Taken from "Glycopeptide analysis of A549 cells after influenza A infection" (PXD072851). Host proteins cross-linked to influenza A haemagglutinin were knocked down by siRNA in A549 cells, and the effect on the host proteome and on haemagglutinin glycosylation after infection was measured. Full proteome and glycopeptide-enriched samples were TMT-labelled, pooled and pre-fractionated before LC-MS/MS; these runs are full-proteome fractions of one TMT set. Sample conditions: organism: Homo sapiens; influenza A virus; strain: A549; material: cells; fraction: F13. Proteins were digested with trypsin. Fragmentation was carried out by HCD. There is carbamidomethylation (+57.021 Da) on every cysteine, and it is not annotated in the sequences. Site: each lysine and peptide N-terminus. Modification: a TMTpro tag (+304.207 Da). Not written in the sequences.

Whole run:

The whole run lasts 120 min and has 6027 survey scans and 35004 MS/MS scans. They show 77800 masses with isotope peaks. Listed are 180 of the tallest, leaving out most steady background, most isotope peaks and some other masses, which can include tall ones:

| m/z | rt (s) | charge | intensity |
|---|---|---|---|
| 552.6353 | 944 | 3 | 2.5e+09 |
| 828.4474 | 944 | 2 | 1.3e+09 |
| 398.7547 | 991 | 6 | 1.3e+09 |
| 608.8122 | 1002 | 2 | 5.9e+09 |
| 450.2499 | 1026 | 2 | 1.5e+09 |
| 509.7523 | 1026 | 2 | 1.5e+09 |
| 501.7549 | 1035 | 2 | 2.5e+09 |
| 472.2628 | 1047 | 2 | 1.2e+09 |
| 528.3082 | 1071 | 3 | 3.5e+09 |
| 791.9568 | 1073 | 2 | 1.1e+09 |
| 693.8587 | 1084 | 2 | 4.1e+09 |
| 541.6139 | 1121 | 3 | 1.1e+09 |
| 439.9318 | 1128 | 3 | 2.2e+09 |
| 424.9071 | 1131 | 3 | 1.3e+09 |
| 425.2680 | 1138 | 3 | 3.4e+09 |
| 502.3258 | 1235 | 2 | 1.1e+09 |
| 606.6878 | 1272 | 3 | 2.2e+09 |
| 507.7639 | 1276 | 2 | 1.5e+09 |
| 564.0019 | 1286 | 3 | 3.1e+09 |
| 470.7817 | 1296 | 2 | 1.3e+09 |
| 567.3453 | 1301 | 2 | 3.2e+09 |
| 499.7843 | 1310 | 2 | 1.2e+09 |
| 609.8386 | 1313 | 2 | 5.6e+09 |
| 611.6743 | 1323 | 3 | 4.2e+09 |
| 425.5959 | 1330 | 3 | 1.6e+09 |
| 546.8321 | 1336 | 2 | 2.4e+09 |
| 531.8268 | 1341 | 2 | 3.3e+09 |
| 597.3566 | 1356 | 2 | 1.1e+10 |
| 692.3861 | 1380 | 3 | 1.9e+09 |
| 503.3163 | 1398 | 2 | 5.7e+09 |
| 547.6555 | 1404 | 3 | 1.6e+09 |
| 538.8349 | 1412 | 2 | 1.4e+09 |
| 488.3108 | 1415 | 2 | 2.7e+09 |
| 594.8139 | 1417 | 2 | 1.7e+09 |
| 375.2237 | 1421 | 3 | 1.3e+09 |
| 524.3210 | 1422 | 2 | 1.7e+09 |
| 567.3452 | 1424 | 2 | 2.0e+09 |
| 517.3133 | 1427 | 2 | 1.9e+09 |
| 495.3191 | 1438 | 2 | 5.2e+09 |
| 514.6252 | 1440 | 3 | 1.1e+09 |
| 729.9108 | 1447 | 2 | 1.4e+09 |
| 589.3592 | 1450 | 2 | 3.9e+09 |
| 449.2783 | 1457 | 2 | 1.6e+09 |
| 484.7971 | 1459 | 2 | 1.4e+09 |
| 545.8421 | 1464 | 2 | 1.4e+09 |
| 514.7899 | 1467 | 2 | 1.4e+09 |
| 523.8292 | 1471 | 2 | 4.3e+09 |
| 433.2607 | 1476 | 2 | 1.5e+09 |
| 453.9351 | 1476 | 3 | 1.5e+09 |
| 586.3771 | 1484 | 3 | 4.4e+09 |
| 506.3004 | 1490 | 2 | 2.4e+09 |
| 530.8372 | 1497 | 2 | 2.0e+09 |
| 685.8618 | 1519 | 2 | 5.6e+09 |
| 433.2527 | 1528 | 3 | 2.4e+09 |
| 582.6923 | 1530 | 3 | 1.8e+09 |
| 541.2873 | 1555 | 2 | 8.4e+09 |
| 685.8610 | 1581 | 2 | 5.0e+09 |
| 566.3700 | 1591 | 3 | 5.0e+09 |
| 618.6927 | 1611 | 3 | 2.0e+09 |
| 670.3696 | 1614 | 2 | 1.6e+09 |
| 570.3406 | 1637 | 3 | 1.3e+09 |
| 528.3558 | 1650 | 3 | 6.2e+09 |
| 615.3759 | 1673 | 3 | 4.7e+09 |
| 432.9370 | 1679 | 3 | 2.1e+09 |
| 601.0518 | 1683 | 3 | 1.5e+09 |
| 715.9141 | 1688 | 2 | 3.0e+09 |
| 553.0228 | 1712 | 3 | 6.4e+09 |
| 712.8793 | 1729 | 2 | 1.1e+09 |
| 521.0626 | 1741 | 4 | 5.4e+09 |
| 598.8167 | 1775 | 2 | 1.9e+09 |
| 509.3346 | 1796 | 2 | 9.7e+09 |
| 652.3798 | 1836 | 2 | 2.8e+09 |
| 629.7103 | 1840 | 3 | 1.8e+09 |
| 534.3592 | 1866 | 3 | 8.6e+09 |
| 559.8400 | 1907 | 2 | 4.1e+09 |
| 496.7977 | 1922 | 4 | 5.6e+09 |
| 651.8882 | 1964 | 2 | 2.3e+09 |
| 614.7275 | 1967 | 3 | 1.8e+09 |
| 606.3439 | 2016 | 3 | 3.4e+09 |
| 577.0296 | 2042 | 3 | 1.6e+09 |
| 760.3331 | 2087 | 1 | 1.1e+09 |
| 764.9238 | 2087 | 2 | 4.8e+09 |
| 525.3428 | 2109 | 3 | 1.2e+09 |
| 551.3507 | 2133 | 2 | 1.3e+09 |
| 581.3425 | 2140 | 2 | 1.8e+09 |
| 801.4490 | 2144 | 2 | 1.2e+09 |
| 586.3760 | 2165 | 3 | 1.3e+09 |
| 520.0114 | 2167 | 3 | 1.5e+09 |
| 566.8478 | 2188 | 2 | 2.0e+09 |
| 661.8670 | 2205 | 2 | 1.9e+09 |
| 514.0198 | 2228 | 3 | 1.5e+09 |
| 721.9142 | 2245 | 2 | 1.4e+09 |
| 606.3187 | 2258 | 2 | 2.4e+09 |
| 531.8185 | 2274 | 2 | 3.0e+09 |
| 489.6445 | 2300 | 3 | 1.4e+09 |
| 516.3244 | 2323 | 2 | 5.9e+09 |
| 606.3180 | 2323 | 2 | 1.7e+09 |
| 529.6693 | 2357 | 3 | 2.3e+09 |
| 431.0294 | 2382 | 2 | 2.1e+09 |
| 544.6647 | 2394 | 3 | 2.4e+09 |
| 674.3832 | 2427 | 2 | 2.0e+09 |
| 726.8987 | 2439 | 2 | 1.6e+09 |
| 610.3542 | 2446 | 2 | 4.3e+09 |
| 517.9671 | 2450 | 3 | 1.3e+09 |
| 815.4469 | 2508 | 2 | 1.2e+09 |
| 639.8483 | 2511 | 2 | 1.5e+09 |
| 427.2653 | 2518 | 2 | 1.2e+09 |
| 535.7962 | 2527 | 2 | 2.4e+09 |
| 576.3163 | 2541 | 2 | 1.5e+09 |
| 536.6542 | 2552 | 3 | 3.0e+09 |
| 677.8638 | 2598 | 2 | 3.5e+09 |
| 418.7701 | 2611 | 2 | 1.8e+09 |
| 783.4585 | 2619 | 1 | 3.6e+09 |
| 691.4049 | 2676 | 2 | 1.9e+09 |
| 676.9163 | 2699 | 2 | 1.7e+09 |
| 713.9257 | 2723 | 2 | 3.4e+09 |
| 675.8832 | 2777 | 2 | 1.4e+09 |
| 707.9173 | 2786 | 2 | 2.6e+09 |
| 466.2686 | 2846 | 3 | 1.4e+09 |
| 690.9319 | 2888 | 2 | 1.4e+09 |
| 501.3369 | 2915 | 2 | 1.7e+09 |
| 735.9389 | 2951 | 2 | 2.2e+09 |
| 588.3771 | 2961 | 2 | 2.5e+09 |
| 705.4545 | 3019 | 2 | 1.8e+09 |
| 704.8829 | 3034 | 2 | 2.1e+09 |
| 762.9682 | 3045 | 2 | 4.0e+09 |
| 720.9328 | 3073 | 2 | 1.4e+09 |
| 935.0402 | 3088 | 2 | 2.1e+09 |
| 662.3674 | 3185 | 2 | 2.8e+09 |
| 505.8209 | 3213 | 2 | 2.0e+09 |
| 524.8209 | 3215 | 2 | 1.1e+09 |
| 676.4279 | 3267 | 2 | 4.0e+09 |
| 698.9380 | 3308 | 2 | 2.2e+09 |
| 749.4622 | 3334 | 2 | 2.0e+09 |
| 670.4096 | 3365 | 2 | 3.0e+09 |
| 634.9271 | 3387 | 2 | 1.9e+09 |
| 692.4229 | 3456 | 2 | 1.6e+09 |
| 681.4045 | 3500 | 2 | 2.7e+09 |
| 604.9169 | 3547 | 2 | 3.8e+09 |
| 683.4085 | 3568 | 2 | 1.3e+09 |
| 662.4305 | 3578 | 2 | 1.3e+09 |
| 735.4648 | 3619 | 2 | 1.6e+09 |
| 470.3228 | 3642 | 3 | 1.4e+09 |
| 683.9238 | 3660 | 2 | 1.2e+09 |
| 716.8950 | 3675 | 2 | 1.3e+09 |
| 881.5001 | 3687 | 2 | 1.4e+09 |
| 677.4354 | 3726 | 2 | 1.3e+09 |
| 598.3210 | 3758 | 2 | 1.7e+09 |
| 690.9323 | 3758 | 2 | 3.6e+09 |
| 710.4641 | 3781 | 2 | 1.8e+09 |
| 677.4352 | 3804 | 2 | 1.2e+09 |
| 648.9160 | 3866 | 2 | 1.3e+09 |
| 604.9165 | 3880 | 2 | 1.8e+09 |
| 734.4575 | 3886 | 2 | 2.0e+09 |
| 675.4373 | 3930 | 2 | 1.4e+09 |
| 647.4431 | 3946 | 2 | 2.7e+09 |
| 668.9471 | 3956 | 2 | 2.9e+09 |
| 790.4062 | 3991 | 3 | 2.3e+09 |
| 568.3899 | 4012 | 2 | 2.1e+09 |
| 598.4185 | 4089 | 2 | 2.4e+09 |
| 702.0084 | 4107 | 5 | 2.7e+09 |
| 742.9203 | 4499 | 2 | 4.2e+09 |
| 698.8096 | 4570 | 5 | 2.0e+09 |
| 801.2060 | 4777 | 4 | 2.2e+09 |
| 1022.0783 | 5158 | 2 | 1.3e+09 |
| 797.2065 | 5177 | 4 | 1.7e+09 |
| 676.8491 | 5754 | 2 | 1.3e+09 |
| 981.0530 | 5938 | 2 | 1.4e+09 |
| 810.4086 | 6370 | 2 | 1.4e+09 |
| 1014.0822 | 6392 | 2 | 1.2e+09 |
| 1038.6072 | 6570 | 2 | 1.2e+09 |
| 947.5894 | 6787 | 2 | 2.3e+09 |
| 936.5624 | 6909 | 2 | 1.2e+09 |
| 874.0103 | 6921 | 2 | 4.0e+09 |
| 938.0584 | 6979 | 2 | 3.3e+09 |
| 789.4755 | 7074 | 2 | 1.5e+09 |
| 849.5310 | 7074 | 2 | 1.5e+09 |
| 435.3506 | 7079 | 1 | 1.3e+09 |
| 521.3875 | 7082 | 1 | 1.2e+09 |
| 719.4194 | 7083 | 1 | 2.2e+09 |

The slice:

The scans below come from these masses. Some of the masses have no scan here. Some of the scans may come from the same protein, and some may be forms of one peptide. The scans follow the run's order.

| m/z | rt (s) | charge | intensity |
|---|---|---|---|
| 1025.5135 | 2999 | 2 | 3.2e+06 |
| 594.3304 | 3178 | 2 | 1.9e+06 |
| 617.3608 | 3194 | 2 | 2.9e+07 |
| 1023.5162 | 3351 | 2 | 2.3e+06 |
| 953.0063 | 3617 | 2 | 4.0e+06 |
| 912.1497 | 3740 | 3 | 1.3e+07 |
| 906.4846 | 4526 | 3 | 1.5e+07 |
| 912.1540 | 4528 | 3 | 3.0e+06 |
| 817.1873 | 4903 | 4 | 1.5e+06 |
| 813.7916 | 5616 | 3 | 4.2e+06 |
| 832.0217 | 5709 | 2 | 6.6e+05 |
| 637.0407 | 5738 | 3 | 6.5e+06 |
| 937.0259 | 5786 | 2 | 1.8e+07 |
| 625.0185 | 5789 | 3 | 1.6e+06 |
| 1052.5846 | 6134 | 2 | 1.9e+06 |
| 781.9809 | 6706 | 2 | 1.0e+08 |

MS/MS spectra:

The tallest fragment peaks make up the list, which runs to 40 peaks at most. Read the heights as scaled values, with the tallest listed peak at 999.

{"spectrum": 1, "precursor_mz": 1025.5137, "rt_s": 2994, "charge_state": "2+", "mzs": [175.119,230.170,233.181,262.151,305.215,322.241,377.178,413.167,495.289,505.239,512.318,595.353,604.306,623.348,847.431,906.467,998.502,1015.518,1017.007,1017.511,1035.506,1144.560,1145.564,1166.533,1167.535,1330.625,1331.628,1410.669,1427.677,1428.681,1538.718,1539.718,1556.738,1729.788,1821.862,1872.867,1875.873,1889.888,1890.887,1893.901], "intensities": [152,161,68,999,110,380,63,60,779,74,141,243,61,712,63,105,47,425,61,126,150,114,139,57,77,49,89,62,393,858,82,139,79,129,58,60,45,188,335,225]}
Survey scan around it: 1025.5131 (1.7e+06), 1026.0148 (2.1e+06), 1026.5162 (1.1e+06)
Annotated peaks: 262.15: y2; 495.29: b1; 623.35: b2; 1015.52: y10; 1427.68: y14; 595.35: a2; 175.12: y1; 1035.51: b6; 1145.56: y11 iso1; 1539.72: y15-NH3 iso1; 1017.51: precursor-NH3 2+ iso1; 1144.56: y11; 305.22: intact tag; 906.47: b5; 1538.72: y15-NH3; 505.24: y4; 847.43: y8; 377.18: y3; 1017.01: precursor-NH3 2+; 604.31: y5; 413.17: int. PGEE; 1330.63: y13
Top candidate: W(kyn)QPGEEPAGSVVQDSR
Assignment confidence: 90%
Alternatives: none
Protein: Ubiquitin carboxyl-terminal hydrolase isozyme L5 (UCHL5, Q9Y5K5)

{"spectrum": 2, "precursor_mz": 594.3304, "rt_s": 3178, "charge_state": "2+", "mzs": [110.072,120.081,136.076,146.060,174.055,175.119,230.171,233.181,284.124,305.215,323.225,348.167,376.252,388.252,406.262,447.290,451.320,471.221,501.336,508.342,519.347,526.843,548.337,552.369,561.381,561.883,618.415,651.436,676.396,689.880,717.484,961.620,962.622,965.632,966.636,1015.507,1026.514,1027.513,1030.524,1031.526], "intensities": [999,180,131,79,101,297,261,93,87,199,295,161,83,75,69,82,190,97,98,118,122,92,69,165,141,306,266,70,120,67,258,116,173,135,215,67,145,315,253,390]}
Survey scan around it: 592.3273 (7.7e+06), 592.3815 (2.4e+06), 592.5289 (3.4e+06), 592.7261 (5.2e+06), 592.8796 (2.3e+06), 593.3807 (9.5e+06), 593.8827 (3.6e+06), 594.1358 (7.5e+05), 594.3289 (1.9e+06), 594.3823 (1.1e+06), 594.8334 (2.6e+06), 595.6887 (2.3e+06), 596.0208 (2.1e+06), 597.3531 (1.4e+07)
Annotated peaks: 175.12: y1; 305.22: intact tag; 120.08: imm. F; 348.17: y2-NH3; 676.40: b4; 376.25: b1; 447.29: b2; 548.34: b3
Top candidate: AATQFW(kyn)R
Assignment confidence: 40%
Alternatives: none
Protein: Protein disulfide-isomerase A4 (PDIA4, P13667), if the peptide is right

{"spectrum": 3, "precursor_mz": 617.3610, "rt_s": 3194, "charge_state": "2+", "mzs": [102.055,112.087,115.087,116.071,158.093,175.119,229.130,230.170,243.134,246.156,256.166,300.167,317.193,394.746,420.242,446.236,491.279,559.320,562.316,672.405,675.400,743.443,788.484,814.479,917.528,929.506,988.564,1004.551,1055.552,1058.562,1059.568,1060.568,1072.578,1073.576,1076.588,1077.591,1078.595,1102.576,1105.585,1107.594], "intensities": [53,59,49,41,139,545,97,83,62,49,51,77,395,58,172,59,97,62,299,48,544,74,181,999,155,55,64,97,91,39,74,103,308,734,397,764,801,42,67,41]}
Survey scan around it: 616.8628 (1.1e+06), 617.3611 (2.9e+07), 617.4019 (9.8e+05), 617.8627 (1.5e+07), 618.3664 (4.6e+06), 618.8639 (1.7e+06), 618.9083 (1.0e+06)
Annotated peaks: 814.48: y8; 175.12: y1; 675.40: b4; 317.19: y3; 562.32: b3; 788.48: b5; 420.24: b1; 917.53: b6; 158.09: y1-NH3; 491.28: b2; 229.13: y2-NH3; 300.17: y3-NH3; 743.44: y7; 988.56: b7; 243.13: int. LE; 559.32: y5; 446.24: y4; 112.09: imm. R-NH3; 102.06: imm. E; 256.17: int. AAL; 246.16: y2; 672.41: y6
Top candidate: DAALLEAAR
Assignment confidence: 99%
Alternatives: none
Protein: Mitochondrial disaggregase (CLPB, Q9H078)

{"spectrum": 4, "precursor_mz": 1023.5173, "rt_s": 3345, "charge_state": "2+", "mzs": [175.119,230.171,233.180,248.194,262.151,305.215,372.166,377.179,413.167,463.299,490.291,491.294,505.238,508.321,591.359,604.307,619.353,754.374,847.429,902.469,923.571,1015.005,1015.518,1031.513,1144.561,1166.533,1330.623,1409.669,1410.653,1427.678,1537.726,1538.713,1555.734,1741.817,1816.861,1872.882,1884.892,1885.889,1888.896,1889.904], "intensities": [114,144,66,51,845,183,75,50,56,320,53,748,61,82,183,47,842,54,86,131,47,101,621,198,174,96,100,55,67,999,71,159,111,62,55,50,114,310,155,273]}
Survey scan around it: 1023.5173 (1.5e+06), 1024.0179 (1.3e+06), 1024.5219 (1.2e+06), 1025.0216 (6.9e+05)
Relative to scan 1, the neutral mass is about 3.99 Da lighter. Shared peaks include that scan's y3, y4, y5, y8, y10, y11, y13 and y14. Moved by the same mass: scan 1's b1 to 491.29, b2 to 619.35, b5 to 902.47, b6 to 1031.51.
Annotated peaks: 1427.68: y14; 262.15: y2; 619.35: b2; 491.29: b1; 1015.52: y10; 463.30: a1; 1031.51: b6; 591.36: a2; 305.22: intact tag; 1144.56: y11; 1538.71: y15-NH3; 902.47: b5; 175.12: y1; 1555.73: y15; 1015.01: precursor-NH3 2+; 1330.62: y13; 847.43: y8; 1537.73: y15-H2O; 1410.65: y14-NH3; 505.24: y4; 413.17: int. PGEE; 1409.67: y14-H2O; 377.18: y3; 604.31: y5
Top candidate: WQPGEEPAGSVVQDSR
Assignment confidence: 99%
Alternatives: none
Protein: Ubiquitin carboxyl-terminal hydrolase isozyme L5 (UCHL5, Q9Y5K5)

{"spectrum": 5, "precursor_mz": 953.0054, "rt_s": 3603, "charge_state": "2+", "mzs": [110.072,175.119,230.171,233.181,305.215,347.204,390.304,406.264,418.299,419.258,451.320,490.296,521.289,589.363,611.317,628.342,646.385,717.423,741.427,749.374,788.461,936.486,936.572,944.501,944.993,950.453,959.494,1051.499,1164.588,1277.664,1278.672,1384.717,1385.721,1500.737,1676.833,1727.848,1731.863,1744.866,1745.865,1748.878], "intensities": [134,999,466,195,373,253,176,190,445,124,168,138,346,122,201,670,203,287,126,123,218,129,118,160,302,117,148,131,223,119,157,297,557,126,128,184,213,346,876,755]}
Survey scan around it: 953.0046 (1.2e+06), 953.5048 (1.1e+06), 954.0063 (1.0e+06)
Annotated peaks: 175.12: y1; 628.34: y5; 305.22: intact tag; 521.29: b2; 1384.72: y12; 1164.59: b8; 611.32: y5-NH3; 406.26: b1; 944.50: precursor-NH3 2+; 1278.67: b9 iso1; 1051.50: b7; 741.43: y6; 749.37: b4; 1277.66: b9; 950.45: b6
Top candidate: TDNNSNTLLPLQDR
Assignment confidence: 99%
Alternatives: none
Protein: Isoform 4 of Cytoplasmic polyadenylation element-binding protein 2 (CPEB2, Q7Z5Q1-5)

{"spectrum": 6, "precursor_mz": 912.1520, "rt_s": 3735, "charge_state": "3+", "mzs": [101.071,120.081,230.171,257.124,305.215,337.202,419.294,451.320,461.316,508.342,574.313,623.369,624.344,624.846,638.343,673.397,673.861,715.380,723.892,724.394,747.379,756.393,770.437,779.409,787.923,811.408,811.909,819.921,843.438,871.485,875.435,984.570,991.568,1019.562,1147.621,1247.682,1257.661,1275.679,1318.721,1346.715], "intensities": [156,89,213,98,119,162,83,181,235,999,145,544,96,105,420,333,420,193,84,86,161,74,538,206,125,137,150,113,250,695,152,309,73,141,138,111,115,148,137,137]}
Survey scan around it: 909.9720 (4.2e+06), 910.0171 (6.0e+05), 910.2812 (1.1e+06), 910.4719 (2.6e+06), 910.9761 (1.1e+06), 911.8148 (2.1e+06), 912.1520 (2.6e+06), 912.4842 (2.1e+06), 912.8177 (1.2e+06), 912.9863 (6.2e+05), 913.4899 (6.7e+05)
Annotated peaks: 508.34: y2; 871.49: y5; 623.37: y3; 770.44: y4; 673.86: b9 2+; 638.34: b8 2+; 673.40: b3; 984.57: y6; 461.32: b1; 451.32: y1; 337.20: b3 2+; 747.38: b10 2+; 101.07: imm. Q; 875.44: b12 2+; 811.91: b11 2+ iso1; 1275.68: b8; 574.31: b7 2+; 1019.56: b6; 1147.62: b7; 1318.72: a9; 1346.72: b9; 811.41: b11 2+; 305.22: intact tag; 1257.66: b8-H2O; 1247.68: a8; 257.12: int. QQ; 120.08: imm. F; 991.57: a6
Top candidate: RPDFAQQQAM(ox)QQLTFDGK with an M+1 precursor
Assignment confidence: 99%
Alternatives: none
Protein: pre-mRNA 3' end processing protein WDR33 (WDR33, Q9C0J8)

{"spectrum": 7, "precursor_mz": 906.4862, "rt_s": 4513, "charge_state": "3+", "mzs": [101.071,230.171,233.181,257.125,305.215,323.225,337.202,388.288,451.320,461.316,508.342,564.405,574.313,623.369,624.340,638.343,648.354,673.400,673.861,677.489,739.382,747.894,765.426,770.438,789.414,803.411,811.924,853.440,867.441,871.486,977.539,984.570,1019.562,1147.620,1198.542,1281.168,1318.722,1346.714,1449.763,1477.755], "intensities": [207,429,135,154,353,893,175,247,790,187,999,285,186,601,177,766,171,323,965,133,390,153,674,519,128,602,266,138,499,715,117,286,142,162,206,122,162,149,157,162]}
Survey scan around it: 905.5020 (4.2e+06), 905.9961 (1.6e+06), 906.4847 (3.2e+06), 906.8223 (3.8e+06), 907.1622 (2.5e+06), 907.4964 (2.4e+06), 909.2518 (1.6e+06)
Annotated peaks: 508.34: y2; 673.86: b9 2+; 451.32: y1; 638.34: b8 2+; 871.49: y5; 803.41: b11 2+; 623.37: y3; 770.44: y4; 867.44: b12 2+; 739.38: b10 2+; 305.22: intact tag; 673.40: b3; 984.57: y6; 101.07: imm. Q; 461.32: b1; 574.31: b7 2+; 337.20: b3 2+; 1477.76: b10; 1318.72: a9; 1147.62: b7; 1449.76: a10; 257.13: int. QQ; 1346.71: b9; 1019.56: b6
Top candidate: RPDFAQQQAMQQLTFDGK
Assignment confidence: 99%
Alternatives: none
Protein: pre-mRNA 3' end processing protein WDR33 (WDR33, Q9C0J8)

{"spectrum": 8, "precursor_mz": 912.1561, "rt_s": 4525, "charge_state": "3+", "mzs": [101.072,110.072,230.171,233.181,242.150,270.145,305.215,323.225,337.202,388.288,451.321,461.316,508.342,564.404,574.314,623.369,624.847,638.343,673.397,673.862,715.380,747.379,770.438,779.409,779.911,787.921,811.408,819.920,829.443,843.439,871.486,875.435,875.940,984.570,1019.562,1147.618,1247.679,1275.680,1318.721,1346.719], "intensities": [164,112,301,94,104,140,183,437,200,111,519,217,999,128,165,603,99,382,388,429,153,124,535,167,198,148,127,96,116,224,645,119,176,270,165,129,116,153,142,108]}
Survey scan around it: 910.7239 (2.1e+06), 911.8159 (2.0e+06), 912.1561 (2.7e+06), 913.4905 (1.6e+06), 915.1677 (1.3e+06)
Annotated peaks: 508.34: y2; 871.49: y5; 623.37: y3; 770.44: y4; 451.32: y1; 673.86: b9 2+; 673.40: b3; 638.34: b8 2+; 984.57: y6; 461.32: b1; 337.20: b3 2+; 305.22: intact tag; 875.94: b12 2+ iso1; 1019.56: b6; 574.31: b7 2+; 101.07: imm. Q; 1275.68: b8; 1318.72: a9; 1147.62: b7; 811.41: b11 2+; 747.38: b10 2+; 875.44: b12 2+; 1247.68: a8; 1346.72: b9; 242.15: int. QL
Top candidate: RPDFAQQQAM(ox)QQLTFDGK with an M+1 precursor
Assignment confidence: 90%
Alternatives: none
Protein: pre-mRNA 3' end processing protein WDR33 (WDR33, Q9C0J8)

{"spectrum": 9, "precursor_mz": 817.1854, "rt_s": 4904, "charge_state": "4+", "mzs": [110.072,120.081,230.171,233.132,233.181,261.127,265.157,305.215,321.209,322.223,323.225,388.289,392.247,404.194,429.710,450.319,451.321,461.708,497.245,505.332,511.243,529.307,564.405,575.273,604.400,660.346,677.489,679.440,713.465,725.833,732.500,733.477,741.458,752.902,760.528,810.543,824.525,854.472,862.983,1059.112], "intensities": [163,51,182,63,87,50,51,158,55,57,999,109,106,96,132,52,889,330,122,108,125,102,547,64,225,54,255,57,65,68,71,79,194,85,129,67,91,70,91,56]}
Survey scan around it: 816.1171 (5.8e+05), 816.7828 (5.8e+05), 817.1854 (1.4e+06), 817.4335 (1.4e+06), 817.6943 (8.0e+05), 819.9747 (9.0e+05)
Annotated peaks: 451.32: y1; 564.41: y2; 461.71: b5 2+; 110.07: imm. H; 305.22: intact tag; 511.24: b6 2+; 392.25: b1; 529.31: b2; 404.19: b4 2+; 810.54: y4; 575.27: b7 2+; 679.44: y6 2+; 1059.11: y14 2+; 660.35: b3; 265.16: b2 2+; 120.08: imm. F
Top candidate: SHMM(ox)DVQGSTQDSAIKDFVLK
Assignment confidence: 85%
Alternatives: none
Protein: Protein disulfide-isomerase A4 (PDIA4, P13667)

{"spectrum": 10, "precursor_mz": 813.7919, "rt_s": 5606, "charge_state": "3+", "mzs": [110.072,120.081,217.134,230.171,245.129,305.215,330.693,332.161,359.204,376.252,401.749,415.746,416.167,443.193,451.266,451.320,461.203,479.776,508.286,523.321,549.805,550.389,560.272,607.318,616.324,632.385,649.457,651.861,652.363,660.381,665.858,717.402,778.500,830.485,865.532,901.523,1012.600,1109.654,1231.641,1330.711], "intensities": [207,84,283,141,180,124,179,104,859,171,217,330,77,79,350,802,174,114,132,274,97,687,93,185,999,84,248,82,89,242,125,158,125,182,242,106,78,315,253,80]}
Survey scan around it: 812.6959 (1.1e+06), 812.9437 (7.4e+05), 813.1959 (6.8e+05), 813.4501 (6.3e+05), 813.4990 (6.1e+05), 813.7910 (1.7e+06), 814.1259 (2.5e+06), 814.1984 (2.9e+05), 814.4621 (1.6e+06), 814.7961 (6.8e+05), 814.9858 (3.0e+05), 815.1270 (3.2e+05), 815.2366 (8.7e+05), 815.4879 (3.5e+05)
Annotated peaks: 616.32: b10 2+; 359.20: b4 2+; 451.32: y1; 550.39: y2; 451.27: b6 2+; 415.75: b5 2+; 1109.65: y7; 217.13: int. PF-CO; 523.32: b2; 1231.64: b10; 649.46: y3; 660.38: b3; 865.53: y5; 110.07: imm. H; 607.32: b10-H2O 2+; 830.49: b5; 245.13: int. PF; 330.69: b3 2+; 461.20: int. PFSE; 376.25: b1; 717.40: b4; 508.29: b8 2+; 665.86: b11 2+; 778.50: y4; 305.22: intact tag; 479.78: b7 2+; 901.52: b6; 332.16: int. PFS; 549.81: b9-H2O 2+; 560.27: int. PFSEV; 632.39: a3; 120.08: imm. F; 1330.71: b11; 1012.60: y6
Top candidate: AFHGLAGGTDVPFSEVVK
Assignment confidence: 99%
Alternatives: none
Protein: Xylulose kinase (XYLB, O75191)

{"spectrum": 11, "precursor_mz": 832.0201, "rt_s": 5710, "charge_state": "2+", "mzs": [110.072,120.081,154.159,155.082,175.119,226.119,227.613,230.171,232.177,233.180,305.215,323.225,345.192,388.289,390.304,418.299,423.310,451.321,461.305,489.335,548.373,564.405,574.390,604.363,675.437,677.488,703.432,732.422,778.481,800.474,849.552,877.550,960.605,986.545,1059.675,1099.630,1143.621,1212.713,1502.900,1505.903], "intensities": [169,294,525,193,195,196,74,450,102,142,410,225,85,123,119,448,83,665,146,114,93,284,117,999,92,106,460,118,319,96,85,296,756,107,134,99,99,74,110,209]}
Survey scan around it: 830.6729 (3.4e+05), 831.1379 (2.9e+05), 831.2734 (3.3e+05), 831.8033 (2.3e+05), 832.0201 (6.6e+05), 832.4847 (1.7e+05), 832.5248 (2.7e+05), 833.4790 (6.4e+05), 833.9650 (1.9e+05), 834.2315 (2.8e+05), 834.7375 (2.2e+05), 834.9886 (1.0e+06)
Annotated peaks: 604.36: b3; 960.61: y6; 451.32: y1; 703.43: b4; 418.30: b1; 305.22: intact tag; 564.41: y2; 155.08: int. PG; 1059.68: y7; 390.30: a1; 489.34: b2; 986.55: b7; 677.49: y3; 1099.63: b8; 675.44: a4; 1212.71: b9
Top candidate: LADVPGEILK
Assignment confidence: 99%
Alternatives: none
Protein: DNA mismatch repair protein Msh3 (MSH3, P20585)

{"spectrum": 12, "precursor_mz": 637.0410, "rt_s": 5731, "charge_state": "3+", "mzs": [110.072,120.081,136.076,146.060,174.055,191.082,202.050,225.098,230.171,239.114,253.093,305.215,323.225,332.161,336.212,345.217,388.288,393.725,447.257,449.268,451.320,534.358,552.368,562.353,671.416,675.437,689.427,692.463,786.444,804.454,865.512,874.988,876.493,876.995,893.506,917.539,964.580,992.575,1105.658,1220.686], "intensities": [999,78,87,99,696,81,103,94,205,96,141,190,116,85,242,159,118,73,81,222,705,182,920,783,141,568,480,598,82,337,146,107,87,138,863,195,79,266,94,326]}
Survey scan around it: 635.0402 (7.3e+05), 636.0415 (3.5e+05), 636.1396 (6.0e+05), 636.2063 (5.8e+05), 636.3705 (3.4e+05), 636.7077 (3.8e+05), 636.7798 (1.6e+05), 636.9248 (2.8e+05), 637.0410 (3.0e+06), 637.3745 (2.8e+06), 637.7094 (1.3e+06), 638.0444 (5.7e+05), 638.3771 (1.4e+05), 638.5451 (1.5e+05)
Annotated peaks: 110.07: imm. H; 552.37: y2; 893.51: b5; 562.35: b3; 451.32: y1; 675.44: b4; 689.43: y3; 804.45: y4; 1220.69: b8; 992.58: b6; 336.21: y3-H2O 2+; 449.27: b2; 917.54: y5; 305.22: intact tag; 534.36: a3; 345.22: y3 2+; 865.51: a5; 671.42: y3-H2O; 253.09: int. DH; 239.11: int. HT; 225.10: int. DH-CO; 1105.66: b7; 332.16: int. LW(diox); 786.44: y4-H2O; 964.58: a6; 393.73: y4-H2O 2+
Top candidate: GSLLW(diox)VLDHTK
Assignment confidence: 90%
Alternatives: none
Protein: DNA mismatch repair protein Msh3 (MSH3, P20585)

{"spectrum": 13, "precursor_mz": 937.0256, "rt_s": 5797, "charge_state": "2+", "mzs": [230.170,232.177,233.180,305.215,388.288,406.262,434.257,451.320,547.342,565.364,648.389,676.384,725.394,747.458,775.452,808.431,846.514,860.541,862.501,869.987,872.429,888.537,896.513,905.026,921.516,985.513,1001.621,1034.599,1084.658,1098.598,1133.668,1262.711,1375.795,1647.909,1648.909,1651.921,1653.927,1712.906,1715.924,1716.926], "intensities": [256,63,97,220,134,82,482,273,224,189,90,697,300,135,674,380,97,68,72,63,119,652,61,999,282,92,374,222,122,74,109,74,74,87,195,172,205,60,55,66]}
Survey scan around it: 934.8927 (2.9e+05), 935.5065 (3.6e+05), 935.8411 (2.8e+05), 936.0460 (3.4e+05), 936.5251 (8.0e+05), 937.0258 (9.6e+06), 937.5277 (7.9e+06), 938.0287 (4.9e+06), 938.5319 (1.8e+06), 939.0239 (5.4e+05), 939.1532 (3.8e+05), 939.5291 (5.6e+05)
Annotated peaks: 905.03: precursor-CH4SO 2+; 676.38: b3; 775.45: b4; 888.54: b5; 434.26: b1; 808.43: y4-CH4SO; 1001.62: b6; 725.39: y3; 921.52: y5-CH4SO; 451.32: y1; 547.34: b2; 1034.60: y6-CH4SO; 305.22: intact tag; 565.36: y2; 747.46: a4; 1084.66: b7-CH4SO; 872.43: y4; 1133.67: y7-CH4SO; 985.51: y5; 648.39: a3; 406.26: a1; 1375.80: y9-CH4SO; 1098.60: y6; 1262.71: y8-CH4SO; 860.54: a5
Top candidate: ELEVLLM(ox)CNK
Assignment confidence: 99%
Alternatives: none
Protein: Large ribosomal subunit protein eL32 (RPL32, P62910)

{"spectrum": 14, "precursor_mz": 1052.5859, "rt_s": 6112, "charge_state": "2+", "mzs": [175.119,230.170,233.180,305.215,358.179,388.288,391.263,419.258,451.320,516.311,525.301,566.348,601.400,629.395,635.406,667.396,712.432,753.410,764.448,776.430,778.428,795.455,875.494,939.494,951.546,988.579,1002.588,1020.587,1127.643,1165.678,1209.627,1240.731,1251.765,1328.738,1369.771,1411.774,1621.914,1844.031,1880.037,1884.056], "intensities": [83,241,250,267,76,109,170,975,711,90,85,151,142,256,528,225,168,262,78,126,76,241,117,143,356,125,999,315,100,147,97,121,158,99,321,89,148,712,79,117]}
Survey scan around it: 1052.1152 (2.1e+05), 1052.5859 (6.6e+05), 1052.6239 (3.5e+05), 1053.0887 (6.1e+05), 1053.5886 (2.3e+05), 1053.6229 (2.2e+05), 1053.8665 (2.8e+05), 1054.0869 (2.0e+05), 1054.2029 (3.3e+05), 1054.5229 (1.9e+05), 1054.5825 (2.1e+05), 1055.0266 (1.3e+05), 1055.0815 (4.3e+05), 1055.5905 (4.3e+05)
Annotated peaks: 419.26: b1; 451.32: y1; 951.55: y6; 1020.59: precursor-CH4SO 2+; 305.22: intact tag; 629.40: b3; 795.46: y4; 667.40: y3; 391.26: a1; 712.43: b4-CH4SO; 566.35: y2; 1621.91: y12-CH4SO; 1165.68: y8; 939.49: b5; 601.40: a3; 776.43: b4; 988.58: b6-CH4SO; 875.49: b5-CH4SO; 1328.74: y9; 516.31: b2; 1411.77: y10-CH4SO; 778.43: y4-NH3; 358.18: int. PLM(ox)
Top candidate: NPLM(ox)YLTGVQTDK
Assignment confidence: 99%
Alternatives: none
Protein: Integrin alpha-2 (ITGA2, P17301)

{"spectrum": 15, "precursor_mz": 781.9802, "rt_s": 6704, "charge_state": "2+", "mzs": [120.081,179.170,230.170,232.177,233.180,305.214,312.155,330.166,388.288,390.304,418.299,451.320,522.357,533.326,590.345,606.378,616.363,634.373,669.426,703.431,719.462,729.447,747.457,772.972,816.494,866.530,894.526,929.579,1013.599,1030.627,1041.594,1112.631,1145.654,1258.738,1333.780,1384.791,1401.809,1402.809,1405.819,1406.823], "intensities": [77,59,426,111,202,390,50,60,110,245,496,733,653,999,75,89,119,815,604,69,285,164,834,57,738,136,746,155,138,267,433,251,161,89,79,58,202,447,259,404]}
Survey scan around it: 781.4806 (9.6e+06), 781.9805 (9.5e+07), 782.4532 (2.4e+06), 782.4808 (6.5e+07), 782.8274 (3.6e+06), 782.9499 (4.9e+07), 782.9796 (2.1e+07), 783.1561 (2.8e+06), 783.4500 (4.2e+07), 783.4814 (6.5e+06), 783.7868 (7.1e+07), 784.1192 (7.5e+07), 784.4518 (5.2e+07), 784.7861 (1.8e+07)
Annotated peaks: 533.33: b2; 747.46: b4; 634.37: b3; 894.53: b5; 816.49: y4; 451.32: y1; 522.36: y2; 669.43: y3; 418.30: b1; 1041.59: b6; 305.21: intact tag; 719.46: a4; 1030.63: y6; 1112.63: b7; 390.30: a1; 729.45: b4-H2O; 1145.65: y7; 929.58: y5; 1013.60: y6-NH3; 866.53: a5; 616.36: b3-H2O; 606.38: a3; 120.08: imm. F; 330.17: int. DTI; 772.97: precursor-H2O 2+; 312.16: int. DTI-H2O
Top candidate: LDTIFFAK
Assignment confidence: 99%
Alternatives: none
Protein: Ubiquitin carboxyl-terminal hydrolase isozyme L5 (UCHL5, Q9Y5K5)

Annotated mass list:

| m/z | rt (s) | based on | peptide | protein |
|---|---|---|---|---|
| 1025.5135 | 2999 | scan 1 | W(kyn)QPGEEPAGSVVQDSR | UCHL5 |
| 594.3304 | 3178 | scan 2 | AATQFW(kyn)R (only a guess) | PDIA4, if the peptide is right |
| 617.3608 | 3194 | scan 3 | DAALLEAAR | CLPB |
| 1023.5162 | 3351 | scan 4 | WQPGEEPAGSVVQDSR | UCHL5 |
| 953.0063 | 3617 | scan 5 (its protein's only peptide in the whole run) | TDNNSNTLLPLQDR | CPEB2 (rests on one peptide) |
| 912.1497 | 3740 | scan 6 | RPDFAQQQAM(ox)QQLTFDGK with an M+1 precursor | WDR33 |
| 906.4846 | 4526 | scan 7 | RPDFAQQQAMQQLTFDGK | WDR33 |
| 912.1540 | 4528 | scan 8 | RPDFAQQQAM(ox)QQLTFDGK with an M+1 precursor | WDR33 |
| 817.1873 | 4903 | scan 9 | SHMM(ox)DVQGSTQDSAIKDFVLK | PDIA4 |
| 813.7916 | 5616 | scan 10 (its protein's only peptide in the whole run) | AFHGLAGGTDVPFSEVVK | XYLB (rests on one peptide) |
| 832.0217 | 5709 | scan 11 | LADVPGEILK | MSH3 |
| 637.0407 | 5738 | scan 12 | GSLLW(diox)VLDHTK | MSH3 |
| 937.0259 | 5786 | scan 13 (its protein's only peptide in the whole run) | ELEVLLM(ox)CNK | RPL32 (rests on one peptide) |
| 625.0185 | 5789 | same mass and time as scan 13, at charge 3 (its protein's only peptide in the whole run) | ELEVLLM(ox)CNK | RPL32 (rests on one peptide) |
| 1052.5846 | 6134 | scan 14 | NPLM(ox)YLTGVQTDK | ITGA2 |
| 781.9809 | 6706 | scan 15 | LDTIFFAK | UCHL5 |

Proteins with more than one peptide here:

- Scans 1, 4 and 15: 2 peptides of Ubiquitin carboxyl-terminal hydrolase isozyme L5 (UCHL5, Q9Y5K5). These scans cover residues 58-81 of its 329 residues.
- Scans 11 and 12: 2 peptides of DNA mismatch repair protein Msh3 (MSH3, P20585). These scans cover residues 558-568 and 1075-1084 of its 1137 residues.